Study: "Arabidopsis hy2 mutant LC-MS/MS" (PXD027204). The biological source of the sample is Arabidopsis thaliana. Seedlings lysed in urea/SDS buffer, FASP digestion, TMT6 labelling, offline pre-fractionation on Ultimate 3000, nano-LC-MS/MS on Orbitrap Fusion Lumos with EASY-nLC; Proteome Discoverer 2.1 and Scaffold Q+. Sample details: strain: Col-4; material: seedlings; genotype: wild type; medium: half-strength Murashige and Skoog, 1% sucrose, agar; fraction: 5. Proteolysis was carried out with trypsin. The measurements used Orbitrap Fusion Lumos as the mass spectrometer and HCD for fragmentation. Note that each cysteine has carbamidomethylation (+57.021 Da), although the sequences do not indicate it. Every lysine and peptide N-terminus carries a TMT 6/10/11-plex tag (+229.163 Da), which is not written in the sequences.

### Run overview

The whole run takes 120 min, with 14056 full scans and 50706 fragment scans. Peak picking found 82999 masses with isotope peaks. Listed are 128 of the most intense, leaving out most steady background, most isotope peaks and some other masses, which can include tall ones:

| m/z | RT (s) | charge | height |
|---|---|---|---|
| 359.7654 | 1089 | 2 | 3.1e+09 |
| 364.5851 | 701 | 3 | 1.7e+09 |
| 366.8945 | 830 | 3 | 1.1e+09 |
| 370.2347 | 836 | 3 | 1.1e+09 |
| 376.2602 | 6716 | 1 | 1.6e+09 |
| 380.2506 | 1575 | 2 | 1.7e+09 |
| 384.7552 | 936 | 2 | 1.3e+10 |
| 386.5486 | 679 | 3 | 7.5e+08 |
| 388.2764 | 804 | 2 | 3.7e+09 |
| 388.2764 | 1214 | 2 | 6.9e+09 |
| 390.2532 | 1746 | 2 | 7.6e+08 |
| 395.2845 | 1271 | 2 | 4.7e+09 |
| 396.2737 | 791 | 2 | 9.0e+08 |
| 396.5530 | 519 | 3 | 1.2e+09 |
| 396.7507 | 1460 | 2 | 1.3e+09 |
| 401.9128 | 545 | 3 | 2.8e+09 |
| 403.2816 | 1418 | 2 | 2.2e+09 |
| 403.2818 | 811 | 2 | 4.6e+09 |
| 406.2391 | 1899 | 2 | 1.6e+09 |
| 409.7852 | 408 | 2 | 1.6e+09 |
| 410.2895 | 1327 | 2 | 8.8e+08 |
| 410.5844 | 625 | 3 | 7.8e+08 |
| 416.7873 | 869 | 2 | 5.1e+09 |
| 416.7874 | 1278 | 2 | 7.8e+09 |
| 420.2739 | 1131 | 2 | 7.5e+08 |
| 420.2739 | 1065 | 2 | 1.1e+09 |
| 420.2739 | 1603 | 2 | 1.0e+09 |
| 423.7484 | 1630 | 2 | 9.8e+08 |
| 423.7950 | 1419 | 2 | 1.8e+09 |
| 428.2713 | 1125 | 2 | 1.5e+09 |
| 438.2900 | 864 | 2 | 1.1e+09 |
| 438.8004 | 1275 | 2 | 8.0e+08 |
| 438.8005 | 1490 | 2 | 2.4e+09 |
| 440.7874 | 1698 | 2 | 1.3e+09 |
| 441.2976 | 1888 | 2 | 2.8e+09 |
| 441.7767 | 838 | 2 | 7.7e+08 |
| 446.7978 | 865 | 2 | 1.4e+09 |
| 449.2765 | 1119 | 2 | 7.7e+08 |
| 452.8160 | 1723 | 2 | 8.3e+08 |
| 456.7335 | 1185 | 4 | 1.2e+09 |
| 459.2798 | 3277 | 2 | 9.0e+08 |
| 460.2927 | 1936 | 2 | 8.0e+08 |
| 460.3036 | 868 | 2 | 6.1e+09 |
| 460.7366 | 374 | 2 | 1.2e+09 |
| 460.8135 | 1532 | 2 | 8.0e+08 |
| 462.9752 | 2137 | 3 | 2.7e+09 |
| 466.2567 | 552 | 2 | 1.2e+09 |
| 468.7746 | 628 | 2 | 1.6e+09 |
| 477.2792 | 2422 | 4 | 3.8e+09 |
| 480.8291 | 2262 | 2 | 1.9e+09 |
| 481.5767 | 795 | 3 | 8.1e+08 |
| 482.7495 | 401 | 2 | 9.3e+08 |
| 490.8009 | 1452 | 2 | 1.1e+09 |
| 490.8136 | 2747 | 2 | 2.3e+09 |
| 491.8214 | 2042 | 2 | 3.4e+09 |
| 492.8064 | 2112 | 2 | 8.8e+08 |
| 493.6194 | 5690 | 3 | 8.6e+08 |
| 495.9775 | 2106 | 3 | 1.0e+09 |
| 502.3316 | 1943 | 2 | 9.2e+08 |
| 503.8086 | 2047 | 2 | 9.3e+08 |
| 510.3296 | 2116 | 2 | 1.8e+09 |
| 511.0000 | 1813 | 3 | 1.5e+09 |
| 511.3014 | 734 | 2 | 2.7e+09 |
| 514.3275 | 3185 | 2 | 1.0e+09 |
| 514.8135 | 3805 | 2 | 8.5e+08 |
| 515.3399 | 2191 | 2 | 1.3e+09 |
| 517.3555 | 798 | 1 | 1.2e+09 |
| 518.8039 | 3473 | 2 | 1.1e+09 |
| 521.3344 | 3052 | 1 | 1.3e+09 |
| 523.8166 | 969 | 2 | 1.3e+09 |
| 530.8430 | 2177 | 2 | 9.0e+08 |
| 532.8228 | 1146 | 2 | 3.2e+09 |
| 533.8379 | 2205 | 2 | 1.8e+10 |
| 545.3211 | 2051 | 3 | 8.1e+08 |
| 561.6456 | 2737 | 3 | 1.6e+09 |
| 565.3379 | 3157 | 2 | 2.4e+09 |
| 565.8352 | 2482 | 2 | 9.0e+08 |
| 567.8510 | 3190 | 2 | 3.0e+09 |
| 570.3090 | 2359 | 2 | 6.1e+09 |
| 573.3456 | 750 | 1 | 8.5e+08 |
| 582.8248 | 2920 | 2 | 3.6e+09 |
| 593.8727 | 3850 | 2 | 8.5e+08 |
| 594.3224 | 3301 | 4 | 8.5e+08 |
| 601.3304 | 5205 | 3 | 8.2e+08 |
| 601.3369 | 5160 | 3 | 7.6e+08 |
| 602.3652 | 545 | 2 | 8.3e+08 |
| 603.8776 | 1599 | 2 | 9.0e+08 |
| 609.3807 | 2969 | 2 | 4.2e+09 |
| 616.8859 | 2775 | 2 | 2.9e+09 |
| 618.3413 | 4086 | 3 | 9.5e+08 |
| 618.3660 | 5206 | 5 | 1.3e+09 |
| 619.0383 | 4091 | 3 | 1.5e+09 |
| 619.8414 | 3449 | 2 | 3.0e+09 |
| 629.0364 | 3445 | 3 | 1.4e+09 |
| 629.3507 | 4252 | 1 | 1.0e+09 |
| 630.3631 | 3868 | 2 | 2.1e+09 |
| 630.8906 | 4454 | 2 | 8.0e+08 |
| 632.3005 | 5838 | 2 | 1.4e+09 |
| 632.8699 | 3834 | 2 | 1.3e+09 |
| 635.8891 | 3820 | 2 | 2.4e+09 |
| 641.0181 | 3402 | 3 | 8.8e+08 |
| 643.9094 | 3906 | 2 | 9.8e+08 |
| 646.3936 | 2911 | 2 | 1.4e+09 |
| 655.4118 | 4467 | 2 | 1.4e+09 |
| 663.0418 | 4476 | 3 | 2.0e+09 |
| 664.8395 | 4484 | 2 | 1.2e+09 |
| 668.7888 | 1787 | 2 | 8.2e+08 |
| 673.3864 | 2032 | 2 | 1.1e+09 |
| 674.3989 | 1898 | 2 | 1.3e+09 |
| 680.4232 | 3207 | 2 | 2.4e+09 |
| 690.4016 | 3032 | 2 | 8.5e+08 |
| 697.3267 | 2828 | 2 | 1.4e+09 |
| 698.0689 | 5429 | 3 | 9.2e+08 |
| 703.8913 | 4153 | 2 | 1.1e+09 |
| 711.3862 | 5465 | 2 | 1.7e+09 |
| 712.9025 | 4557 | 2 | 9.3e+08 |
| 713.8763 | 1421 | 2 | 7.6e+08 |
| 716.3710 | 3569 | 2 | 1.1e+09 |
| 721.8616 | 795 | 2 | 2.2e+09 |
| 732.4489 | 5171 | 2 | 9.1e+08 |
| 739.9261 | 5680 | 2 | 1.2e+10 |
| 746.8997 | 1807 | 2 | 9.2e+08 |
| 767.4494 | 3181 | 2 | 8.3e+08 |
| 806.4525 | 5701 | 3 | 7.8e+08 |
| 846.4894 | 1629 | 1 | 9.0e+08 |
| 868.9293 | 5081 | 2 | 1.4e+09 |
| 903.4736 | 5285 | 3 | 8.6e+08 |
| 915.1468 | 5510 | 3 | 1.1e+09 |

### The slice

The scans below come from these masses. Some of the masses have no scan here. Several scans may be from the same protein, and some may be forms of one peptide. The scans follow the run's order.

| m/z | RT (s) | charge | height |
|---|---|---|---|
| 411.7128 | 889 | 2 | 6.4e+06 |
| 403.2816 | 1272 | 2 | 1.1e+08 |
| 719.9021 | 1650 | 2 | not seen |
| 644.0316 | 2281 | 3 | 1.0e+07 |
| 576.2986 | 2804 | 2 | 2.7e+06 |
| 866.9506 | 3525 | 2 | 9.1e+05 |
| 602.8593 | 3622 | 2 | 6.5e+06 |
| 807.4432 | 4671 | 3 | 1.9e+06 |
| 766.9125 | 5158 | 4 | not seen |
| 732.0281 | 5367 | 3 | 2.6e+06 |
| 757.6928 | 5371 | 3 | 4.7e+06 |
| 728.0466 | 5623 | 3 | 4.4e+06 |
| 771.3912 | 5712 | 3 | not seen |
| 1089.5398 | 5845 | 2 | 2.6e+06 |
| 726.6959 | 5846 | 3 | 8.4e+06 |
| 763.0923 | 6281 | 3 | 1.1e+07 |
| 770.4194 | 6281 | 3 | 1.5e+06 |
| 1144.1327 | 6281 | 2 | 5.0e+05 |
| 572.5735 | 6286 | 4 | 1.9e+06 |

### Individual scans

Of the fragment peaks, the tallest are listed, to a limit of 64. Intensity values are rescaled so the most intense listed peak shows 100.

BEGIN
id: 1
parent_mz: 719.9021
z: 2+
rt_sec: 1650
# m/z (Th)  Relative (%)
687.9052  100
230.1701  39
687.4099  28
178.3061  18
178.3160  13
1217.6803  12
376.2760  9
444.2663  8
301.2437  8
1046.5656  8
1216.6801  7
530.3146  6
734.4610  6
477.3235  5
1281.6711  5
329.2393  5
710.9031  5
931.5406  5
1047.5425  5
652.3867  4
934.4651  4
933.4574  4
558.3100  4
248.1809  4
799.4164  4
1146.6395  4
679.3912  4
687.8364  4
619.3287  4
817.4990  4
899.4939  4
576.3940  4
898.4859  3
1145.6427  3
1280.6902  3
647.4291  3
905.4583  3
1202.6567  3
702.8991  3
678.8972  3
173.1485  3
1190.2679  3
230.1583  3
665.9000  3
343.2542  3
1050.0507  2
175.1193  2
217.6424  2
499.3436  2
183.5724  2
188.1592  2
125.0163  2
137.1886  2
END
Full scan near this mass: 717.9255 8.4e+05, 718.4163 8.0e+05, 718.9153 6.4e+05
Peak annotations:
y1	376.2760
y2	477.3235
y3	576.3940
y4	647.4291
y5	734.4610
b1	329.2393
b2	444.2663
b3	558.3100
y6-CH4SO	817.4990
y7-CH4SO	931.5406
y8-CH4SO	1046.5656
b6-CH4SO	799.4164
b7-CH4SO	898.4859
a1	301.2437
a3	530.3146
p-CH4SO^2	687.9052
p-H2O^2	710.9031
whole tag	230.1701
b7-CH4SO M+1	899.4939
Interpretation: VDNM(+15.99)SAVTK
Chance of being right: 99%
From: Uncharacterized protein AT4g33540 (T16L1.30, O81871)

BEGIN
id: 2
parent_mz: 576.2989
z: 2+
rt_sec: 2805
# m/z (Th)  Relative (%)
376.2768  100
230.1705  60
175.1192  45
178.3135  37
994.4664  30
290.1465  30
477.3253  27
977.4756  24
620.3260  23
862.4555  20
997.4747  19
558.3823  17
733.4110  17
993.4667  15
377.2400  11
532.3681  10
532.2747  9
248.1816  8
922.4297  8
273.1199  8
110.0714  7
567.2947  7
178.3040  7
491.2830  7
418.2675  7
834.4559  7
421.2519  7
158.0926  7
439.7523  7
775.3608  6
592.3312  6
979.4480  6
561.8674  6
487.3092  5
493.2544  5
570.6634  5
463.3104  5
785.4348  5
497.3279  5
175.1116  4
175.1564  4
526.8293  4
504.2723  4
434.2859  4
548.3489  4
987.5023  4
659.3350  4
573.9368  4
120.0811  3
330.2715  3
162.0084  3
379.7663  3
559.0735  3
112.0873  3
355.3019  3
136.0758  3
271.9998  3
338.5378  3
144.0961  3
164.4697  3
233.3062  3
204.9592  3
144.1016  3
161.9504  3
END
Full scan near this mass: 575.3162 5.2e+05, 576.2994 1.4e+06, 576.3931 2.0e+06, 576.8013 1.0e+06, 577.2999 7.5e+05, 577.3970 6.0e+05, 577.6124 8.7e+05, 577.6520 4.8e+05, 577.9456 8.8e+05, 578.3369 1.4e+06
Peak annotations:
y1	175.1192
y2	290.1465
y4	532.2747
y6	775.3608
b1	377.2400
b2	491.2830
b3	620.3260
b4	733.4110
b5	862.4555
b6	977.4756
y1-NH3	158.0926
y2-NH3	273.1199
a3	592.3312
a5	834.4559
p-H2O^2	567.2947
immonium R-NH3	112.0873
immonium F	120.0811
whole tag	230.1705
Interpretation: FNELEDR
Chance of being right: 99%
From: Beclin-1-like protein (ATG6, Q9M367)

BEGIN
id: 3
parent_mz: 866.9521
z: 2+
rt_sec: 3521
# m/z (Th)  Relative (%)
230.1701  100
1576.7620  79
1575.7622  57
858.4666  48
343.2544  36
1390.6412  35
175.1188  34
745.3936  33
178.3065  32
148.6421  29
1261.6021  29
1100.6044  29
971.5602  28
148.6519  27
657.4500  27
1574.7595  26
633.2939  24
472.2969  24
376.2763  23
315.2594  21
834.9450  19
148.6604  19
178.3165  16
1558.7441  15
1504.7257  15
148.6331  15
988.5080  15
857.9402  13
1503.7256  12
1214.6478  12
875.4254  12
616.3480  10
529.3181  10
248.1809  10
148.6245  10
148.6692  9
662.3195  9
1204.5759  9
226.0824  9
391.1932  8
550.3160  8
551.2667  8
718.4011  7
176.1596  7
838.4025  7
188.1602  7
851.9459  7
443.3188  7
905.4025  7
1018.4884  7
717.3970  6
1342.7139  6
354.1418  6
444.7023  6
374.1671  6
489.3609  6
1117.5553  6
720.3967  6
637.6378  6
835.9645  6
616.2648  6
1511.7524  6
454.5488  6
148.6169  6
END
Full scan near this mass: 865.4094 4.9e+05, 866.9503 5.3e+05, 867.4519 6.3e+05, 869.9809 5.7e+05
Peak annotations:
y1	175.1188
y3	391.1932
y5	633.2939
y7	875.4254
y8	988.5080
y9	1117.5553
y10	1204.5759
y11	1261.6021
y12	1390.6412
b1	343.2544
b2	472.2969
b3	529.3181
b4	616.3480
b5	745.3936
b7	971.5602
b8	1100.6044
b9	1214.6478
b10	1342.7139
y3-NH3	374.1671
y5-NH3	616.2648
a1	315.2594
a5	717.3970
p-H2O^2	857.9402
whole tag	230.1701
Interpretation: LEGSELLENQSER
Chance of being right: 99%
From: DUF1997 family protein, putative (DUF1997) (At4g31115, B3H5W4)

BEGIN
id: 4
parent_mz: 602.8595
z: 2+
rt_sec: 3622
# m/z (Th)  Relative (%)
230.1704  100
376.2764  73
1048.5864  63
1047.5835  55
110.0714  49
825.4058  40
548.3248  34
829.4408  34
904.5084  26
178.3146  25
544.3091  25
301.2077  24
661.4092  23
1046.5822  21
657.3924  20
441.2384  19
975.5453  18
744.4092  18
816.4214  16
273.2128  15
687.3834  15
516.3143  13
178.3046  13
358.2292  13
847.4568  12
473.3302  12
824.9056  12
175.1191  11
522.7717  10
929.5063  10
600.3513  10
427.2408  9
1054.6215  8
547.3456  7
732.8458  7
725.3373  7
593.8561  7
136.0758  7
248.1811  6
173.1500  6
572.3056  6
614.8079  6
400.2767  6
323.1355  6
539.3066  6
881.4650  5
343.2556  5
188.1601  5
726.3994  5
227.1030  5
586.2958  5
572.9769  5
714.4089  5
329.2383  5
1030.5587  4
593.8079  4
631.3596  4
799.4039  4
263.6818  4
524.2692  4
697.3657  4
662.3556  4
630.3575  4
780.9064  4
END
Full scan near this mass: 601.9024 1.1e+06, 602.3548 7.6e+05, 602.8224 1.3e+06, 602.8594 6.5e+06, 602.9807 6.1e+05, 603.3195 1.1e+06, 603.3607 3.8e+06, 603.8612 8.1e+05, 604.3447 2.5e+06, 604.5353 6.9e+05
Peak annotations:
y1	376.2764
y3	548.3248
y4	661.4092
y6	904.5084
b1	301.2077
b2	358.2292
b3	544.3091
b4	657.3924
b5	714.4089
b6	829.4408
a1	273.2128
a3	516.3143
p-H2O^2	593.8561
whole tag	230.1704
Interpretation: AGWLGDK
Chance of being right: 98%
From: Acylamino-acid-releasing enzyme (AARE, Q84LM4)

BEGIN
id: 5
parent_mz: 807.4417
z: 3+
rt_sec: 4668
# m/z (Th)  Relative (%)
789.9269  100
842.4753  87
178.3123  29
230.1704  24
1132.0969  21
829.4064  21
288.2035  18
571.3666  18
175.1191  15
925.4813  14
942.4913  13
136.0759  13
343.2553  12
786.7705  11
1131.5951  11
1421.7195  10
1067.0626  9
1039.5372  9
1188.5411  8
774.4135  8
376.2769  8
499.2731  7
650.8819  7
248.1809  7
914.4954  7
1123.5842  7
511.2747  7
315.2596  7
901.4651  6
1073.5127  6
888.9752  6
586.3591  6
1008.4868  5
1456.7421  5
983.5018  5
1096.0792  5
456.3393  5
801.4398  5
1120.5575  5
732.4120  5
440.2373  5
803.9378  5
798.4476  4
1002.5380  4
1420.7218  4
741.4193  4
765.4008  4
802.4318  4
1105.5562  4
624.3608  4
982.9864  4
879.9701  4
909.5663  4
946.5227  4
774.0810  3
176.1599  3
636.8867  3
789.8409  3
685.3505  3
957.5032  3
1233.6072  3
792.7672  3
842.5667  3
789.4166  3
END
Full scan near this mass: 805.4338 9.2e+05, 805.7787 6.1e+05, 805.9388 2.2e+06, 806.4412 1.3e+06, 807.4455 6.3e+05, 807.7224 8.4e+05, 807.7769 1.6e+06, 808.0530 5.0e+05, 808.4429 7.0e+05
Peak annotations:
y1	175.1191
y2	288.2035
y7	842.4753
y8	957.5032
y9	1120.5575
y11^2	803.9378
y13^2	925.4813
y14^2	982.9864
y15^2	1039.5372
b1	343.2553
b2	456.3393
b3	571.3666
b6^2	586.3591
b7^2	650.8819
b8^2	732.4120
b9^2	789.9269
b11^2	888.9752
b13^2	1002.5380
b14^2	1067.0626
b11-H2O^2	879.9701
a1	315.2596
p-H2O^3	801.4398
internal-KEYD	765.4008
immonium Y	136.0759
whole tag	230.1704
Interpretation: LIDNEKEYDPTLNELR
Chance of being right: 99%
From: Chromo domain-containing protein LHP1 (LHP1, Q946J8)

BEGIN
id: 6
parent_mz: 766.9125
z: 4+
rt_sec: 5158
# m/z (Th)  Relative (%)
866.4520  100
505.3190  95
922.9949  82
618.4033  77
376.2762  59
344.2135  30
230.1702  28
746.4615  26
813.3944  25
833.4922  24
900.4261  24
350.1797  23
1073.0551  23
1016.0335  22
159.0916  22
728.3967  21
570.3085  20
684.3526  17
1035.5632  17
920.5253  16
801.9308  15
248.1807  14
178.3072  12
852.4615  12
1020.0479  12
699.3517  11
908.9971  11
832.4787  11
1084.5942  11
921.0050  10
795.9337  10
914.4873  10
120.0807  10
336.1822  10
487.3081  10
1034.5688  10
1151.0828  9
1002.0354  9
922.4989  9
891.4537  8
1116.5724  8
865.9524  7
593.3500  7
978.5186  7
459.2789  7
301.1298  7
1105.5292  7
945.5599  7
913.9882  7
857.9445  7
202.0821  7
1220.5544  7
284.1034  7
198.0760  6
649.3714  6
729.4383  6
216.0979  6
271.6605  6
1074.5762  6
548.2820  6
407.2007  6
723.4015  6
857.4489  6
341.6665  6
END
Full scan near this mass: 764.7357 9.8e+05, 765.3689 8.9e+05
Peak annotations:
y1	376.2762
y2	505.3190
y3	618.4033
y4	746.4615
y5	833.4922
y6	920.5253
y7	1034.5688
b1	344.2135
b3	570.3085
b4	684.3526
b5	813.3944
b6	900.4261
b9^2	728.3967
b10^2	801.9308
b11^2	866.4520
b12^2	922.9949
b13^2	1016.0335
b14^2	1073.0551
b15^2	1116.5724
y2-H2O	487.3081
y4-NH3	729.4383
b11-H2O^2	857.4489
b11-NH3^2	857.9445
b12-H2O^2	913.9882
b12-NH3^2	914.4873
b16-H2O^2	1151.0828
internal-NS	202.0821
internal-SQ	216.0979
internal-WN	301.1298
internal-PTKFE	832.4787
internal-PTKFEI	945.5599
immonium F	120.0807
immonium W	159.0916
whole tag	230.1702
Interpretation: NPENESPTKFEIWNSSQLEK
Chance of being right: 99%
From: Acylamino-acid-releasing enzyme (AARE, Q84LM4)

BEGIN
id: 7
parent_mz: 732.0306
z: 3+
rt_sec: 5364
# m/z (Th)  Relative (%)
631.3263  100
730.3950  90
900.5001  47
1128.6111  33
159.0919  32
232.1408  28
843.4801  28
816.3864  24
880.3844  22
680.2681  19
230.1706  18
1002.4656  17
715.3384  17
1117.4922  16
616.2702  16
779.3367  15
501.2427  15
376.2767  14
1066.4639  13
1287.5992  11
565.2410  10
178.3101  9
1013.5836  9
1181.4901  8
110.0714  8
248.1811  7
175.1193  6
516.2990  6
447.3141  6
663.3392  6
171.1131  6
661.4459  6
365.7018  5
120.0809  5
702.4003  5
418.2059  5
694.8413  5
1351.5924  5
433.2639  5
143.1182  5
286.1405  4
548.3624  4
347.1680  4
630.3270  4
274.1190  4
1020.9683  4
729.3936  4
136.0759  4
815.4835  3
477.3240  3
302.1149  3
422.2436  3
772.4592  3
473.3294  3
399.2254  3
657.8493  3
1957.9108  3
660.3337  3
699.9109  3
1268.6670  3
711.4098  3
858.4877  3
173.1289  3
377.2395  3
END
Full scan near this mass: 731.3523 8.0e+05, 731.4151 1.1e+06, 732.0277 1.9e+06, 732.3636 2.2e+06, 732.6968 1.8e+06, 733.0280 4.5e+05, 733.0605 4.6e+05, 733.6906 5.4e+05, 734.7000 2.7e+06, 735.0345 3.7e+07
Peak annotations:
y1	175.1193
y2	232.1408
y3	347.1680
y4	418.2059
y5	565.2410
y6	680.2681
y7	779.3367
y8	880.3844
y9	1066.4639
y10	1181.4901
y12	1351.5924
b4	516.2990
b5	631.3263
b6	730.3950
b7	843.4801
b8	900.5001
b9	1013.5836
b10	1128.6111
y5-CH4SO	501.2427
y5-H2O^2	274.1190
y6-CH4SO	616.2702
y7-CH4SO	715.3384
y8-CH4SO	816.3864
y9-CH4SO	1002.4656
y10-CH4SO	1117.4922
y12-CH4SO	1287.5992
a6	702.4003
a7	815.4835
internal-IG-CO	143.1182
internal-IG	171.1131
internal-ADV	286.1405
internal-DW	302.1149
internal-ADVI	399.2254
immonium W	159.0919
whole tag	230.1706
Interpretation: GTGADVIGLDWTVDM(+15.99)ADGR
Chance of being right: 99%
From: Uroporphyrinogen decarboxylase 1, chloroplastic (HEME1, Q93ZB6)

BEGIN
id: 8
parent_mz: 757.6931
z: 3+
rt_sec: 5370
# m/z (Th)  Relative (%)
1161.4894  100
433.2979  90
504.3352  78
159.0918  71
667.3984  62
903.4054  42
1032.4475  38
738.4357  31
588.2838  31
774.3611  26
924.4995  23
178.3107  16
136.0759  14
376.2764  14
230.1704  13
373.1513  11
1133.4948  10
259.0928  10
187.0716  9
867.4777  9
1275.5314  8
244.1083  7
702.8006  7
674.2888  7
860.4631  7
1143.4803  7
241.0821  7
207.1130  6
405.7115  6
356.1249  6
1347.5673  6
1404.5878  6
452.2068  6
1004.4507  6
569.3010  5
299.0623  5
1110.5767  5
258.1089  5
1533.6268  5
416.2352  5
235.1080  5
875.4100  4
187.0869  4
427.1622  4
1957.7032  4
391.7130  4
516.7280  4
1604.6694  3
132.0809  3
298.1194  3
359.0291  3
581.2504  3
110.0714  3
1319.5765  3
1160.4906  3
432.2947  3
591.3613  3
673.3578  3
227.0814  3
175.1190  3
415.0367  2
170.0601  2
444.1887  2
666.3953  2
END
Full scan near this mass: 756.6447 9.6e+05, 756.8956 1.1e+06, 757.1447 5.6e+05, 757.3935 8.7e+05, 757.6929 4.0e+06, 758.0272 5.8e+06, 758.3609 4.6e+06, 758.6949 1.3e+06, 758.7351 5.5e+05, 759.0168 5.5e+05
Peak annotations:
y1	376.2764
y2	433.2979
y3	504.3352
y4	667.3984
y5	738.4357
y6	867.4777
y7	924.4995
y8	1110.5767
b2	416.2352
b4	588.2838
b5	774.3611
b6	903.4054
b7	1032.4475
b8	1161.4894
b9	1347.5673
b10	1404.5878
b11	1533.6268
b12	1604.6694
b8-H2O	1143.4803
a6	875.4100
a7	1004.4507
a8	1133.4948
a9	1319.5765
internal-EG	187.0716
internal-AY-CO	207.1130
internal-AY	235.1080
internal-EE-H2O	241.0821
internal-WG	244.1083
internal-GEA	258.1089
internal-EE	259.0928
internal-EWG	373.1513
internal-WGEA	444.1887
immonium Y	136.0759
immonium W	159.0918
whole tag	230.1704
Interpretation: GEGDWEEEWGEAYAGK
Chance of being right: 99%
From: Acylamino-acid-releasing enzyme (AARE, Q84LM4)

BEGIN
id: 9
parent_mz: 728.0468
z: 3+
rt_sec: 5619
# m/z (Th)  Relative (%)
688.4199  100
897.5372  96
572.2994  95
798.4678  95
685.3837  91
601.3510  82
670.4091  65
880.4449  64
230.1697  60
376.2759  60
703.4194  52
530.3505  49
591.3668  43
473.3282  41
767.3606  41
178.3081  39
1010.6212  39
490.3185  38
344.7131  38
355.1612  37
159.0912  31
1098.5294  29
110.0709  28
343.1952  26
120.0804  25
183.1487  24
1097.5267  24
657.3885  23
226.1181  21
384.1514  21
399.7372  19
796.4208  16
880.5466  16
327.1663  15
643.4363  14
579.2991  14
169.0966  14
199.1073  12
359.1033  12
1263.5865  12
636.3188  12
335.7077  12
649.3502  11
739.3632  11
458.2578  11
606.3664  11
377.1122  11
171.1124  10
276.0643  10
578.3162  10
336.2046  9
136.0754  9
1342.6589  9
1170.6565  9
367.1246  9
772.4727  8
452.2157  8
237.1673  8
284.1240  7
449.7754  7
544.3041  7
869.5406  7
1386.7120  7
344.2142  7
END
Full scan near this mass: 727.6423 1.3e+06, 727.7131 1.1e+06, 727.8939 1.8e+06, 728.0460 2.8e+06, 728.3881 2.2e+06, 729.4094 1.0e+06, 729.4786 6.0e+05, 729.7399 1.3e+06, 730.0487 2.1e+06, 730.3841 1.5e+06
Peak annotations:
y1	376.2759
y3	606.3664
y4	703.4194
b1	344.2142
b3	578.3162
b4	649.3502
b5	796.4208
b7	1097.5267
immonium H	110.0709
immonium F	120.0804
immonium Y	136.0754
immonium W	159.0912
whole tag	230.1697
b7 M+1	1098.5294
Interpretation: NAYAFWDPFHPTEK selected as M+1
Chance of being right: 85%
From: GDSL esterase/lipase At4g28780 (At4g28780, Q9SVU5)

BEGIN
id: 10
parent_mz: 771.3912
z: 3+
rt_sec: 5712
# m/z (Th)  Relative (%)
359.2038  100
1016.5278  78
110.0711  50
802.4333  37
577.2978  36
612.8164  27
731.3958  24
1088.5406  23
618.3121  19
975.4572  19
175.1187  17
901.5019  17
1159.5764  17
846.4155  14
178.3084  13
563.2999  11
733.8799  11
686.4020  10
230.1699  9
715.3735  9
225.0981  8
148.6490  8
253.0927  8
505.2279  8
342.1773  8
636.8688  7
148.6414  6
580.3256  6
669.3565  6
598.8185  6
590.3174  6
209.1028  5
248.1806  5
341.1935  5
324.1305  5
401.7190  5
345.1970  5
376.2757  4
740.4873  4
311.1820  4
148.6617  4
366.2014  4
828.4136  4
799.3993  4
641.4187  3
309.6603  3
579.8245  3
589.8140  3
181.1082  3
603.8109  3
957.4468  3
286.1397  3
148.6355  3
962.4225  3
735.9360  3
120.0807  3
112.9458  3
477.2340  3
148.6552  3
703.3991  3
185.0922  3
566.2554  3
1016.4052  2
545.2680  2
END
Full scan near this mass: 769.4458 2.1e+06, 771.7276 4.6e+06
Peak annotations:
y1	175.1187
y3	359.2038
y5	545.2680
y7	715.3735
y8	846.4155
y9	975.4572
y10	1088.5406
y11	1159.5764
b1	345.1970
b2	505.2279
b3	618.3121
b4	731.3958
b5	802.4333
b6	901.5019
b7	1016.5278
b8^2	577.2978
b9^2	612.8164
b10^2	669.3565
b11^2	733.8799
b12^2	799.3993
y3-H2O	341.1935
y3-NH3	342.1773
y9-H2O	957.4468
b9-H2O^2	603.8109
a2	477.2340
a3	590.3174
a4	703.3991
internal-HA-CO	181.1082
internal-PS	185.0922
internal-HA	209.1028
internal-DH-CO	225.0981
internal-DH	253.0927
internal-AVD	286.1397
internal-DHA	324.1305
immonium H	110.0711
whole tag	230.1699
Interpretation: DCLLAVDHAIEMGIADPSR
Chance of being right: 99%
From: Acylamino-acid-releasing enzyme (AARE, Q84LM4)

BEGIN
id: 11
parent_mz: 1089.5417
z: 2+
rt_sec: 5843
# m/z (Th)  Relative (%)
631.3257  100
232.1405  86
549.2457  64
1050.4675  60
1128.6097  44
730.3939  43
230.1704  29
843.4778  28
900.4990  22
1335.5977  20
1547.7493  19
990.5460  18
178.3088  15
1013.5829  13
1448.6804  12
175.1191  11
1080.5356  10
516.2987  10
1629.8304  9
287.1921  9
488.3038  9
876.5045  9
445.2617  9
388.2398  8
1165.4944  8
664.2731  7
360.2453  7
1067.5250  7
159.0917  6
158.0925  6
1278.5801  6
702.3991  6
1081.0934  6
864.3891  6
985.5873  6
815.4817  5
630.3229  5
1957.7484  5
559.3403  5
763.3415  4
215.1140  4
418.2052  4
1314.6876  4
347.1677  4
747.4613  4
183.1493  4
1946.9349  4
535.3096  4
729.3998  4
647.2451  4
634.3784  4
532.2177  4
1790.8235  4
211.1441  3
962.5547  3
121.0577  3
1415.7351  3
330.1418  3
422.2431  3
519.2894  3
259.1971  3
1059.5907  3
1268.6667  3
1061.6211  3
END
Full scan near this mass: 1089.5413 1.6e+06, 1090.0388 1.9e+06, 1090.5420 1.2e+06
Compared with scan 7, the neutral mass is about 16.00 Da lighter. Shared peaks include that scan's b7, b8, b9, b10, y1, y2, y3 and y4. Shifted by that mass: that scan's y5 to 549.2457, y6 to 664.2731, y7 to 763.3415, y8 to 864.3891, y9 to 1050.4675.
Peak annotations:
y1	175.1191
y2	232.1405
y3	347.1677
y4	418.2052
y5	549.2457
y6	664.2731
y7	763.3415
y8	864.3891
y9	1050.4675
y10	1165.4944
y11	1278.5801
y12	1335.5977
y13	1448.6804
y14	1547.7493
y17	1790.8235
b1	287.1921
b2	388.2398
b3	445.2617
b4	516.2987
b5	631.3257
b6	730.3939
b7	843.4778
b8	900.4990
b9	1013.5829
b10	1128.6097
b11	1314.6876
b12	1415.7351
b14	1629.8304
b17	1946.9349
y1-NH3	158.0925
y2-NH3	215.1140
y3-NH3	330.1418
y5-NH3	532.2177
y6-NH3	647.2451
a1	259.1971
a2	360.2453
a4	488.3038
a6	702.3991
a7	815.4817
a9	985.5873
p-H2O^2	1080.5356
immonium W	159.0917
whole tag	230.1704
Interpretation: GTGADVIGLDWTVDMADGR
Chance of being right: 99%
From: Uroporphyrinogen decarboxylase 1, chloroplastic (HEME1, Q93ZB6)

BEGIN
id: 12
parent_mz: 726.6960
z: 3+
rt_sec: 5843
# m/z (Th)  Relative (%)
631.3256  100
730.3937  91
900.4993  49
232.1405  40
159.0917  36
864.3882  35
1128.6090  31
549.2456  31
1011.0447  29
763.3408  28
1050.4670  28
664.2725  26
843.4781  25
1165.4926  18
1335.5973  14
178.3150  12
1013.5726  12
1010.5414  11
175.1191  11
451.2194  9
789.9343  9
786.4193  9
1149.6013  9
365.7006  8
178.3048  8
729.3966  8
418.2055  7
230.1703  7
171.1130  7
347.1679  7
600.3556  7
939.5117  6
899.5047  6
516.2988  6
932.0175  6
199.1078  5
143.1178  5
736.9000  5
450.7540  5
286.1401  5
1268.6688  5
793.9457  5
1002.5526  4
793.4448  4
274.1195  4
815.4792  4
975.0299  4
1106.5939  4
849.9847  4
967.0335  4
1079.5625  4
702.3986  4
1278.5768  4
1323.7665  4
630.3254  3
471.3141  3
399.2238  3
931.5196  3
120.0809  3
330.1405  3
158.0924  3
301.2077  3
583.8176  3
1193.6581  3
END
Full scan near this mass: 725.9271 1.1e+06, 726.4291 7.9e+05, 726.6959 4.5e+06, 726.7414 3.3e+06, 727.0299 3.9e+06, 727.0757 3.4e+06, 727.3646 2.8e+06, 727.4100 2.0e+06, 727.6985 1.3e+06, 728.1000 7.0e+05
The same neutral mass as scan 11, in a different charge state and at about the same time. Shared peaks include that scan's y5, y6, y7, y8, y9, y10, y11 and y12.
Peak annotations:
y1	175.1191
y2	232.1405
y3	347.1679
y4	418.2055
y5	549.2456
y6	664.2725
y7	763.3408
y8	864.3882
y9	1050.4670
y10	1165.4926
y11	1278.5768
y12	1335.5973
b4	516.2988
b5	631.3256
b6	730.3937
b7	843.4781
b8	900.4993
b10	1128.6090
y1-NH3	158.0924
y3-NH3	330.1405
a6	702.3986
a7	815.4792
internal-IG-CO	143.1178
internal-IG	171.1130
internal-ADV	286.1401
internal-ADVI	399.2238
immonium W	159.0917
whole tag	230.1703
Interpretation: GTGADVIGLDWTVDMADGR
Chance of being right: 99%
From: Uroporphyrinogen decarboxylase 1, chloroplastic (HEME1, Q93ZB6)

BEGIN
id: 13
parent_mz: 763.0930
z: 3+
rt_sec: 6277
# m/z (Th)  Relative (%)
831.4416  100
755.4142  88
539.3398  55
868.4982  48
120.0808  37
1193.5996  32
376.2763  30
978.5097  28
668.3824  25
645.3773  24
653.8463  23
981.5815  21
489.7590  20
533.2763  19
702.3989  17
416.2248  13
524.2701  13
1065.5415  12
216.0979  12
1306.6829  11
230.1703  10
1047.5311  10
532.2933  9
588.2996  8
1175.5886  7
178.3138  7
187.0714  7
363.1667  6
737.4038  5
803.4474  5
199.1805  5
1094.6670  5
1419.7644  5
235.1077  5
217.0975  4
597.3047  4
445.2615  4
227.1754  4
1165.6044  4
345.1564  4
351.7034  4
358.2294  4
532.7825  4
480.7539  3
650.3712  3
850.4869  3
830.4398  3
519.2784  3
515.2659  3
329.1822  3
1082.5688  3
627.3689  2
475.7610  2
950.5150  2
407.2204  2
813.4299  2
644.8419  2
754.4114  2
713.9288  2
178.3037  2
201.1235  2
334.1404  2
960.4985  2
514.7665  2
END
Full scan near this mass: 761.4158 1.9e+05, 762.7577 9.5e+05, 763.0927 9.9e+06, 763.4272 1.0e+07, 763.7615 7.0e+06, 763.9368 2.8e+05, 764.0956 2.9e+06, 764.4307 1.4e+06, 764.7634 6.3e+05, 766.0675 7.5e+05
Peak annotations:
y1	376.2763
y2	539.3398
y3	668.3824
y4	755.4142
y5	868.4982
y6	981.5815
y7	1094.6670
b1	358.2294
b2	445.2615
b3	532.2933
b4	645.3773
b5	702.3989
b6	831.4416
b7	978.5097
b8	1065.5415
b9	1193.5996
b10	1306.6829
b11	1419.7644
y3-H2O	650.3712
y4-H2O	737.4038
y5-H2O	850.4869
b3-NH3	515.2659
b4-H2O	627.3689
b6-H2O	813.4299
b7-H2O	960.4985
b8-H2O	1047.5311
b9-H2O	1175.5886
a6	803.4474
a7	950.5150
a9	1165.6044
internal-GE	187.0714
internal-LL-CO	199.1805
internal-SL	201.1235
internal-SQ	216.0979
internal-FS-H2O	217.0975
internal-LL	227.1754
internal-FS	235.1077
internal-SQL	329.1822
internal-GEF	334.1404
internal-FSQ-H2O	345.1564
internal-FSQ	363.1667
immonium F	120.0808
whole tag	230.1703
Interpretation: QSSLGEFSQLLISEYK
Chance of being right: 99%
From: GDSL esterase/lipase At4g28780 (At4g28780, Q9SVU5)

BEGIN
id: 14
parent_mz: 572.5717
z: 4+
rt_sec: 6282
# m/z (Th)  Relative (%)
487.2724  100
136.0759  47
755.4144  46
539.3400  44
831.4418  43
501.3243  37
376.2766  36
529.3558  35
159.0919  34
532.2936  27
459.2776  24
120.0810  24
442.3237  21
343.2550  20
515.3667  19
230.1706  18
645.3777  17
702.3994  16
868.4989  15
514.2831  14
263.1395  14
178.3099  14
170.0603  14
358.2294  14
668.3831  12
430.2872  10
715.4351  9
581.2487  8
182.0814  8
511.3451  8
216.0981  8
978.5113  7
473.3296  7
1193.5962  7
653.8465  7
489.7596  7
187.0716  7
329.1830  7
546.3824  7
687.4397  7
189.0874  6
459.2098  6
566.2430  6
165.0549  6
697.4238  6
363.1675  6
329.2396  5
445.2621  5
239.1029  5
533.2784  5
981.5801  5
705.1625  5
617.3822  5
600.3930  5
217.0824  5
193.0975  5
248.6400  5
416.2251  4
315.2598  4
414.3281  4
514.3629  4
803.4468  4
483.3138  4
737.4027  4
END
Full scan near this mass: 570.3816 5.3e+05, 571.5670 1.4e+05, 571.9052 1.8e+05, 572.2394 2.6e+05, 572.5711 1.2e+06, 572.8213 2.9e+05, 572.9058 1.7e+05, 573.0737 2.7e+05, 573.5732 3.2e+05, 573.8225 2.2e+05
Same neutral mass as scan 13, at another charge and at about the same time. Shared peaks include that scan's b7, b9, y1, y2, y3, y4, y5 and y6.
Peak annotations:
y1	376.2766
y2	539.3400
y3	668.3831
y4	755.4144
y5	868.4989
y6	981.5801
b1	358.2294
b2	445.2621
b3	532.2936
b4	645.3777
b5	702.3994
b6	831.4418
b7	978.5113
b9	1193.5962
y4-H2O	737.4027
b3-H2O	514.2831
a4	617.3822
a6	803.4468
internal-GE	187.0716
internal-SE-CO	189.0874
internal-SQ	216.0981
internal-SE	217.0824
internal-SQL	329.1830
internal-FSQ	363.1675
immonium F	120.0810
immonium Y	136.0759
whole tag	230.1706
Interpretation: QSSLGEFSQLLISEYK
Chance of being right: 99%
From: GDSL esterase/lipase At4g28780 (At4g28780, Q9SVU5)

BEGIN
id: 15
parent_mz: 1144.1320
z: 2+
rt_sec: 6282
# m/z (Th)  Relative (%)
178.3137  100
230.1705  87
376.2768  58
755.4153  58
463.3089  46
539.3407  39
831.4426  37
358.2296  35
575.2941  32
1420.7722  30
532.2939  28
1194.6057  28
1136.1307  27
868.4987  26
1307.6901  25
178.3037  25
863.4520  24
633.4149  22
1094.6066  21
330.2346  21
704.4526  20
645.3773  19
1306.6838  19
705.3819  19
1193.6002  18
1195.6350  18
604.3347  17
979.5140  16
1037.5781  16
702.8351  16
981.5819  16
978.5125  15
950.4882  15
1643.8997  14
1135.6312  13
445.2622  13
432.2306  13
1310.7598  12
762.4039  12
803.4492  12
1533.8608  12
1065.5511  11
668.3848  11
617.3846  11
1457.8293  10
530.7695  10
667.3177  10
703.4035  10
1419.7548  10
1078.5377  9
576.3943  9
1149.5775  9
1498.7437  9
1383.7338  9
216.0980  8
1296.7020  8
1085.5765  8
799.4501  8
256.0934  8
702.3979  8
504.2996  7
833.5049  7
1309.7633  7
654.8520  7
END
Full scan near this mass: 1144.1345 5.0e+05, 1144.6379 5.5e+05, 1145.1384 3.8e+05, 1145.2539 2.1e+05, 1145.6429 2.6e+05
Same neutral mass as scan 13, in a different charge state and at about the same time. Shared peaks include scan 13's b9, b10, y1, y2, y3, y4, y5 and y6.
Peak annotations:
y1	376.2768
y2	539.3407
y3	668.3848
y4	755.4153
y5	868.4987
y6	981.5819
y9	1309.7633
b1	358.2296
b2	445.2622
b3	532.2939
b4	645.3773
b5	702.3979
b6	831.4426
b7	978.5125
b8	1065.5511
b9	1193.6002
b10	1306.6838
a1	330.2346
a3	504.2996
a4	617.3846
a6	803.4492
p-NH3^2	1135.6312
whole tag	230.1705
b7 M+1	979.5140
p-NH3^2 M+1	1136.1307
b10 M+1	1307.6901
Interpretation: QSSLGEFSQLLISEYK
Chance of being right: 99%
From: GDSL esterase/lipase At4g28780 (At4g28780, Q9SVU5)

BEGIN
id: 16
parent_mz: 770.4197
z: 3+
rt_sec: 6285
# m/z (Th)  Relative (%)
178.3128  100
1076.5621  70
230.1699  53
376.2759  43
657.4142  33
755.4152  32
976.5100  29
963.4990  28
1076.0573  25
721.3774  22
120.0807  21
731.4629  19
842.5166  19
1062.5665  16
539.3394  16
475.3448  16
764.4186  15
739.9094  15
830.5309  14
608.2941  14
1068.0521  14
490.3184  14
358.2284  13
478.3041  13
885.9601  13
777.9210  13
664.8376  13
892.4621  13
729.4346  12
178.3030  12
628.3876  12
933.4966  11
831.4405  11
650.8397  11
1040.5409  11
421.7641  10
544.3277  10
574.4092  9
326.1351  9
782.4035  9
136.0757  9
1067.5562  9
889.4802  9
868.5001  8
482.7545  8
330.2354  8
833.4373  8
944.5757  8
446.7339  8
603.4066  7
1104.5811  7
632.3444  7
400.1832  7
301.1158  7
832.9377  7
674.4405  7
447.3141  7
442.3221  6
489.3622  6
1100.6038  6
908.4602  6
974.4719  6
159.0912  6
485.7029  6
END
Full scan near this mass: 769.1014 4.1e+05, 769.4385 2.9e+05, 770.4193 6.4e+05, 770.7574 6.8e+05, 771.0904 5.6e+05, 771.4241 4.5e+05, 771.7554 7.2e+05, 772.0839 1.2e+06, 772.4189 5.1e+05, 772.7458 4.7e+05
Peak annotations: no assignments
Interpretation: unknown

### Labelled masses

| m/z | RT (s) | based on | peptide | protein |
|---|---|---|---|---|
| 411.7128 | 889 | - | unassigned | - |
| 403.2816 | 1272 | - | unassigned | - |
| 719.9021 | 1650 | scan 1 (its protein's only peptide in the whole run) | VDNM(+15.99)SAVTK | T16L1.30 (rests on one peptide) |
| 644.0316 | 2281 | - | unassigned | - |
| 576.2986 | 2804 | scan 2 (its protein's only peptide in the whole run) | FNELEDR | ATG6 (rests on one peptide) |
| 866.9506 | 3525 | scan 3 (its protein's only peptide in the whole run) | LEGSELLENQSER | DUF1997 family protein, putative (DUF1997) (B3H5W4) (rests on one peptide) |
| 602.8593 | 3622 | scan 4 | AGWLGDK | AARE |
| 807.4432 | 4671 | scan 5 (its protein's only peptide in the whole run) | LIDNEKEYDPTLNELR | LHP1 (rests on one peptide) |
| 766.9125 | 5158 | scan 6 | NPENESPTKFEIWNSSQLEK | AARE |
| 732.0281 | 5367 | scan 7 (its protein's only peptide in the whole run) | GTGADVIGLDWTVDM(+15.99)ADGR | HEME1 (rests on one peptide) |
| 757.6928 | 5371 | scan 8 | GEGDWEEEWGEAYAGK | AARE |
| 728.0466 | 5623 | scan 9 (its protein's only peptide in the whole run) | NAYAFWDPFHPTEK selected as M+1 | At4g28780 (rests on one peptide) |
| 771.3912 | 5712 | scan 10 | DCLLAVDHAIEMGIADPSR | AARE |
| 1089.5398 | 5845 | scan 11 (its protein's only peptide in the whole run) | GTGADVIGLDWTVDMADGR | HEME1 (rests on one peptide) |
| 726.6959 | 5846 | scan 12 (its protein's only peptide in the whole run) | GTGADVIGLDWTVDMADGR | HEME1 (rests on one peptide) |
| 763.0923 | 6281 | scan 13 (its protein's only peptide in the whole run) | QSSLGEFSQLLISEYK | At4g28780 (rests on one peptide) |
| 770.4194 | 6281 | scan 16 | unassigned | - |
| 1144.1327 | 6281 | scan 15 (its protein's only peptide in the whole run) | QSSLGEFSQLLISEYK | At4g28780 (rests on one peptide) |
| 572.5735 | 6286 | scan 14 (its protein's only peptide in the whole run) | QSSLGEFSQLLISEYK | At4g28780 (rests on one peptide) |

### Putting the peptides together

- Scans 4, 6, 8 and 10: 4 peptides of Acylamino-acid-releasing enzyme (AARE, Q84LM4). These scans cover residues 116-135, 200-215, 261-267 and 593-611 of its 764 residues.
- Scans 9, 13, 14 and 15: 2 peptides of GDSL esterase/lipase At4g28780 (At4g28780, Q9SVU5). These scans cover residues 186-201 and 322-335 of its 367 residues.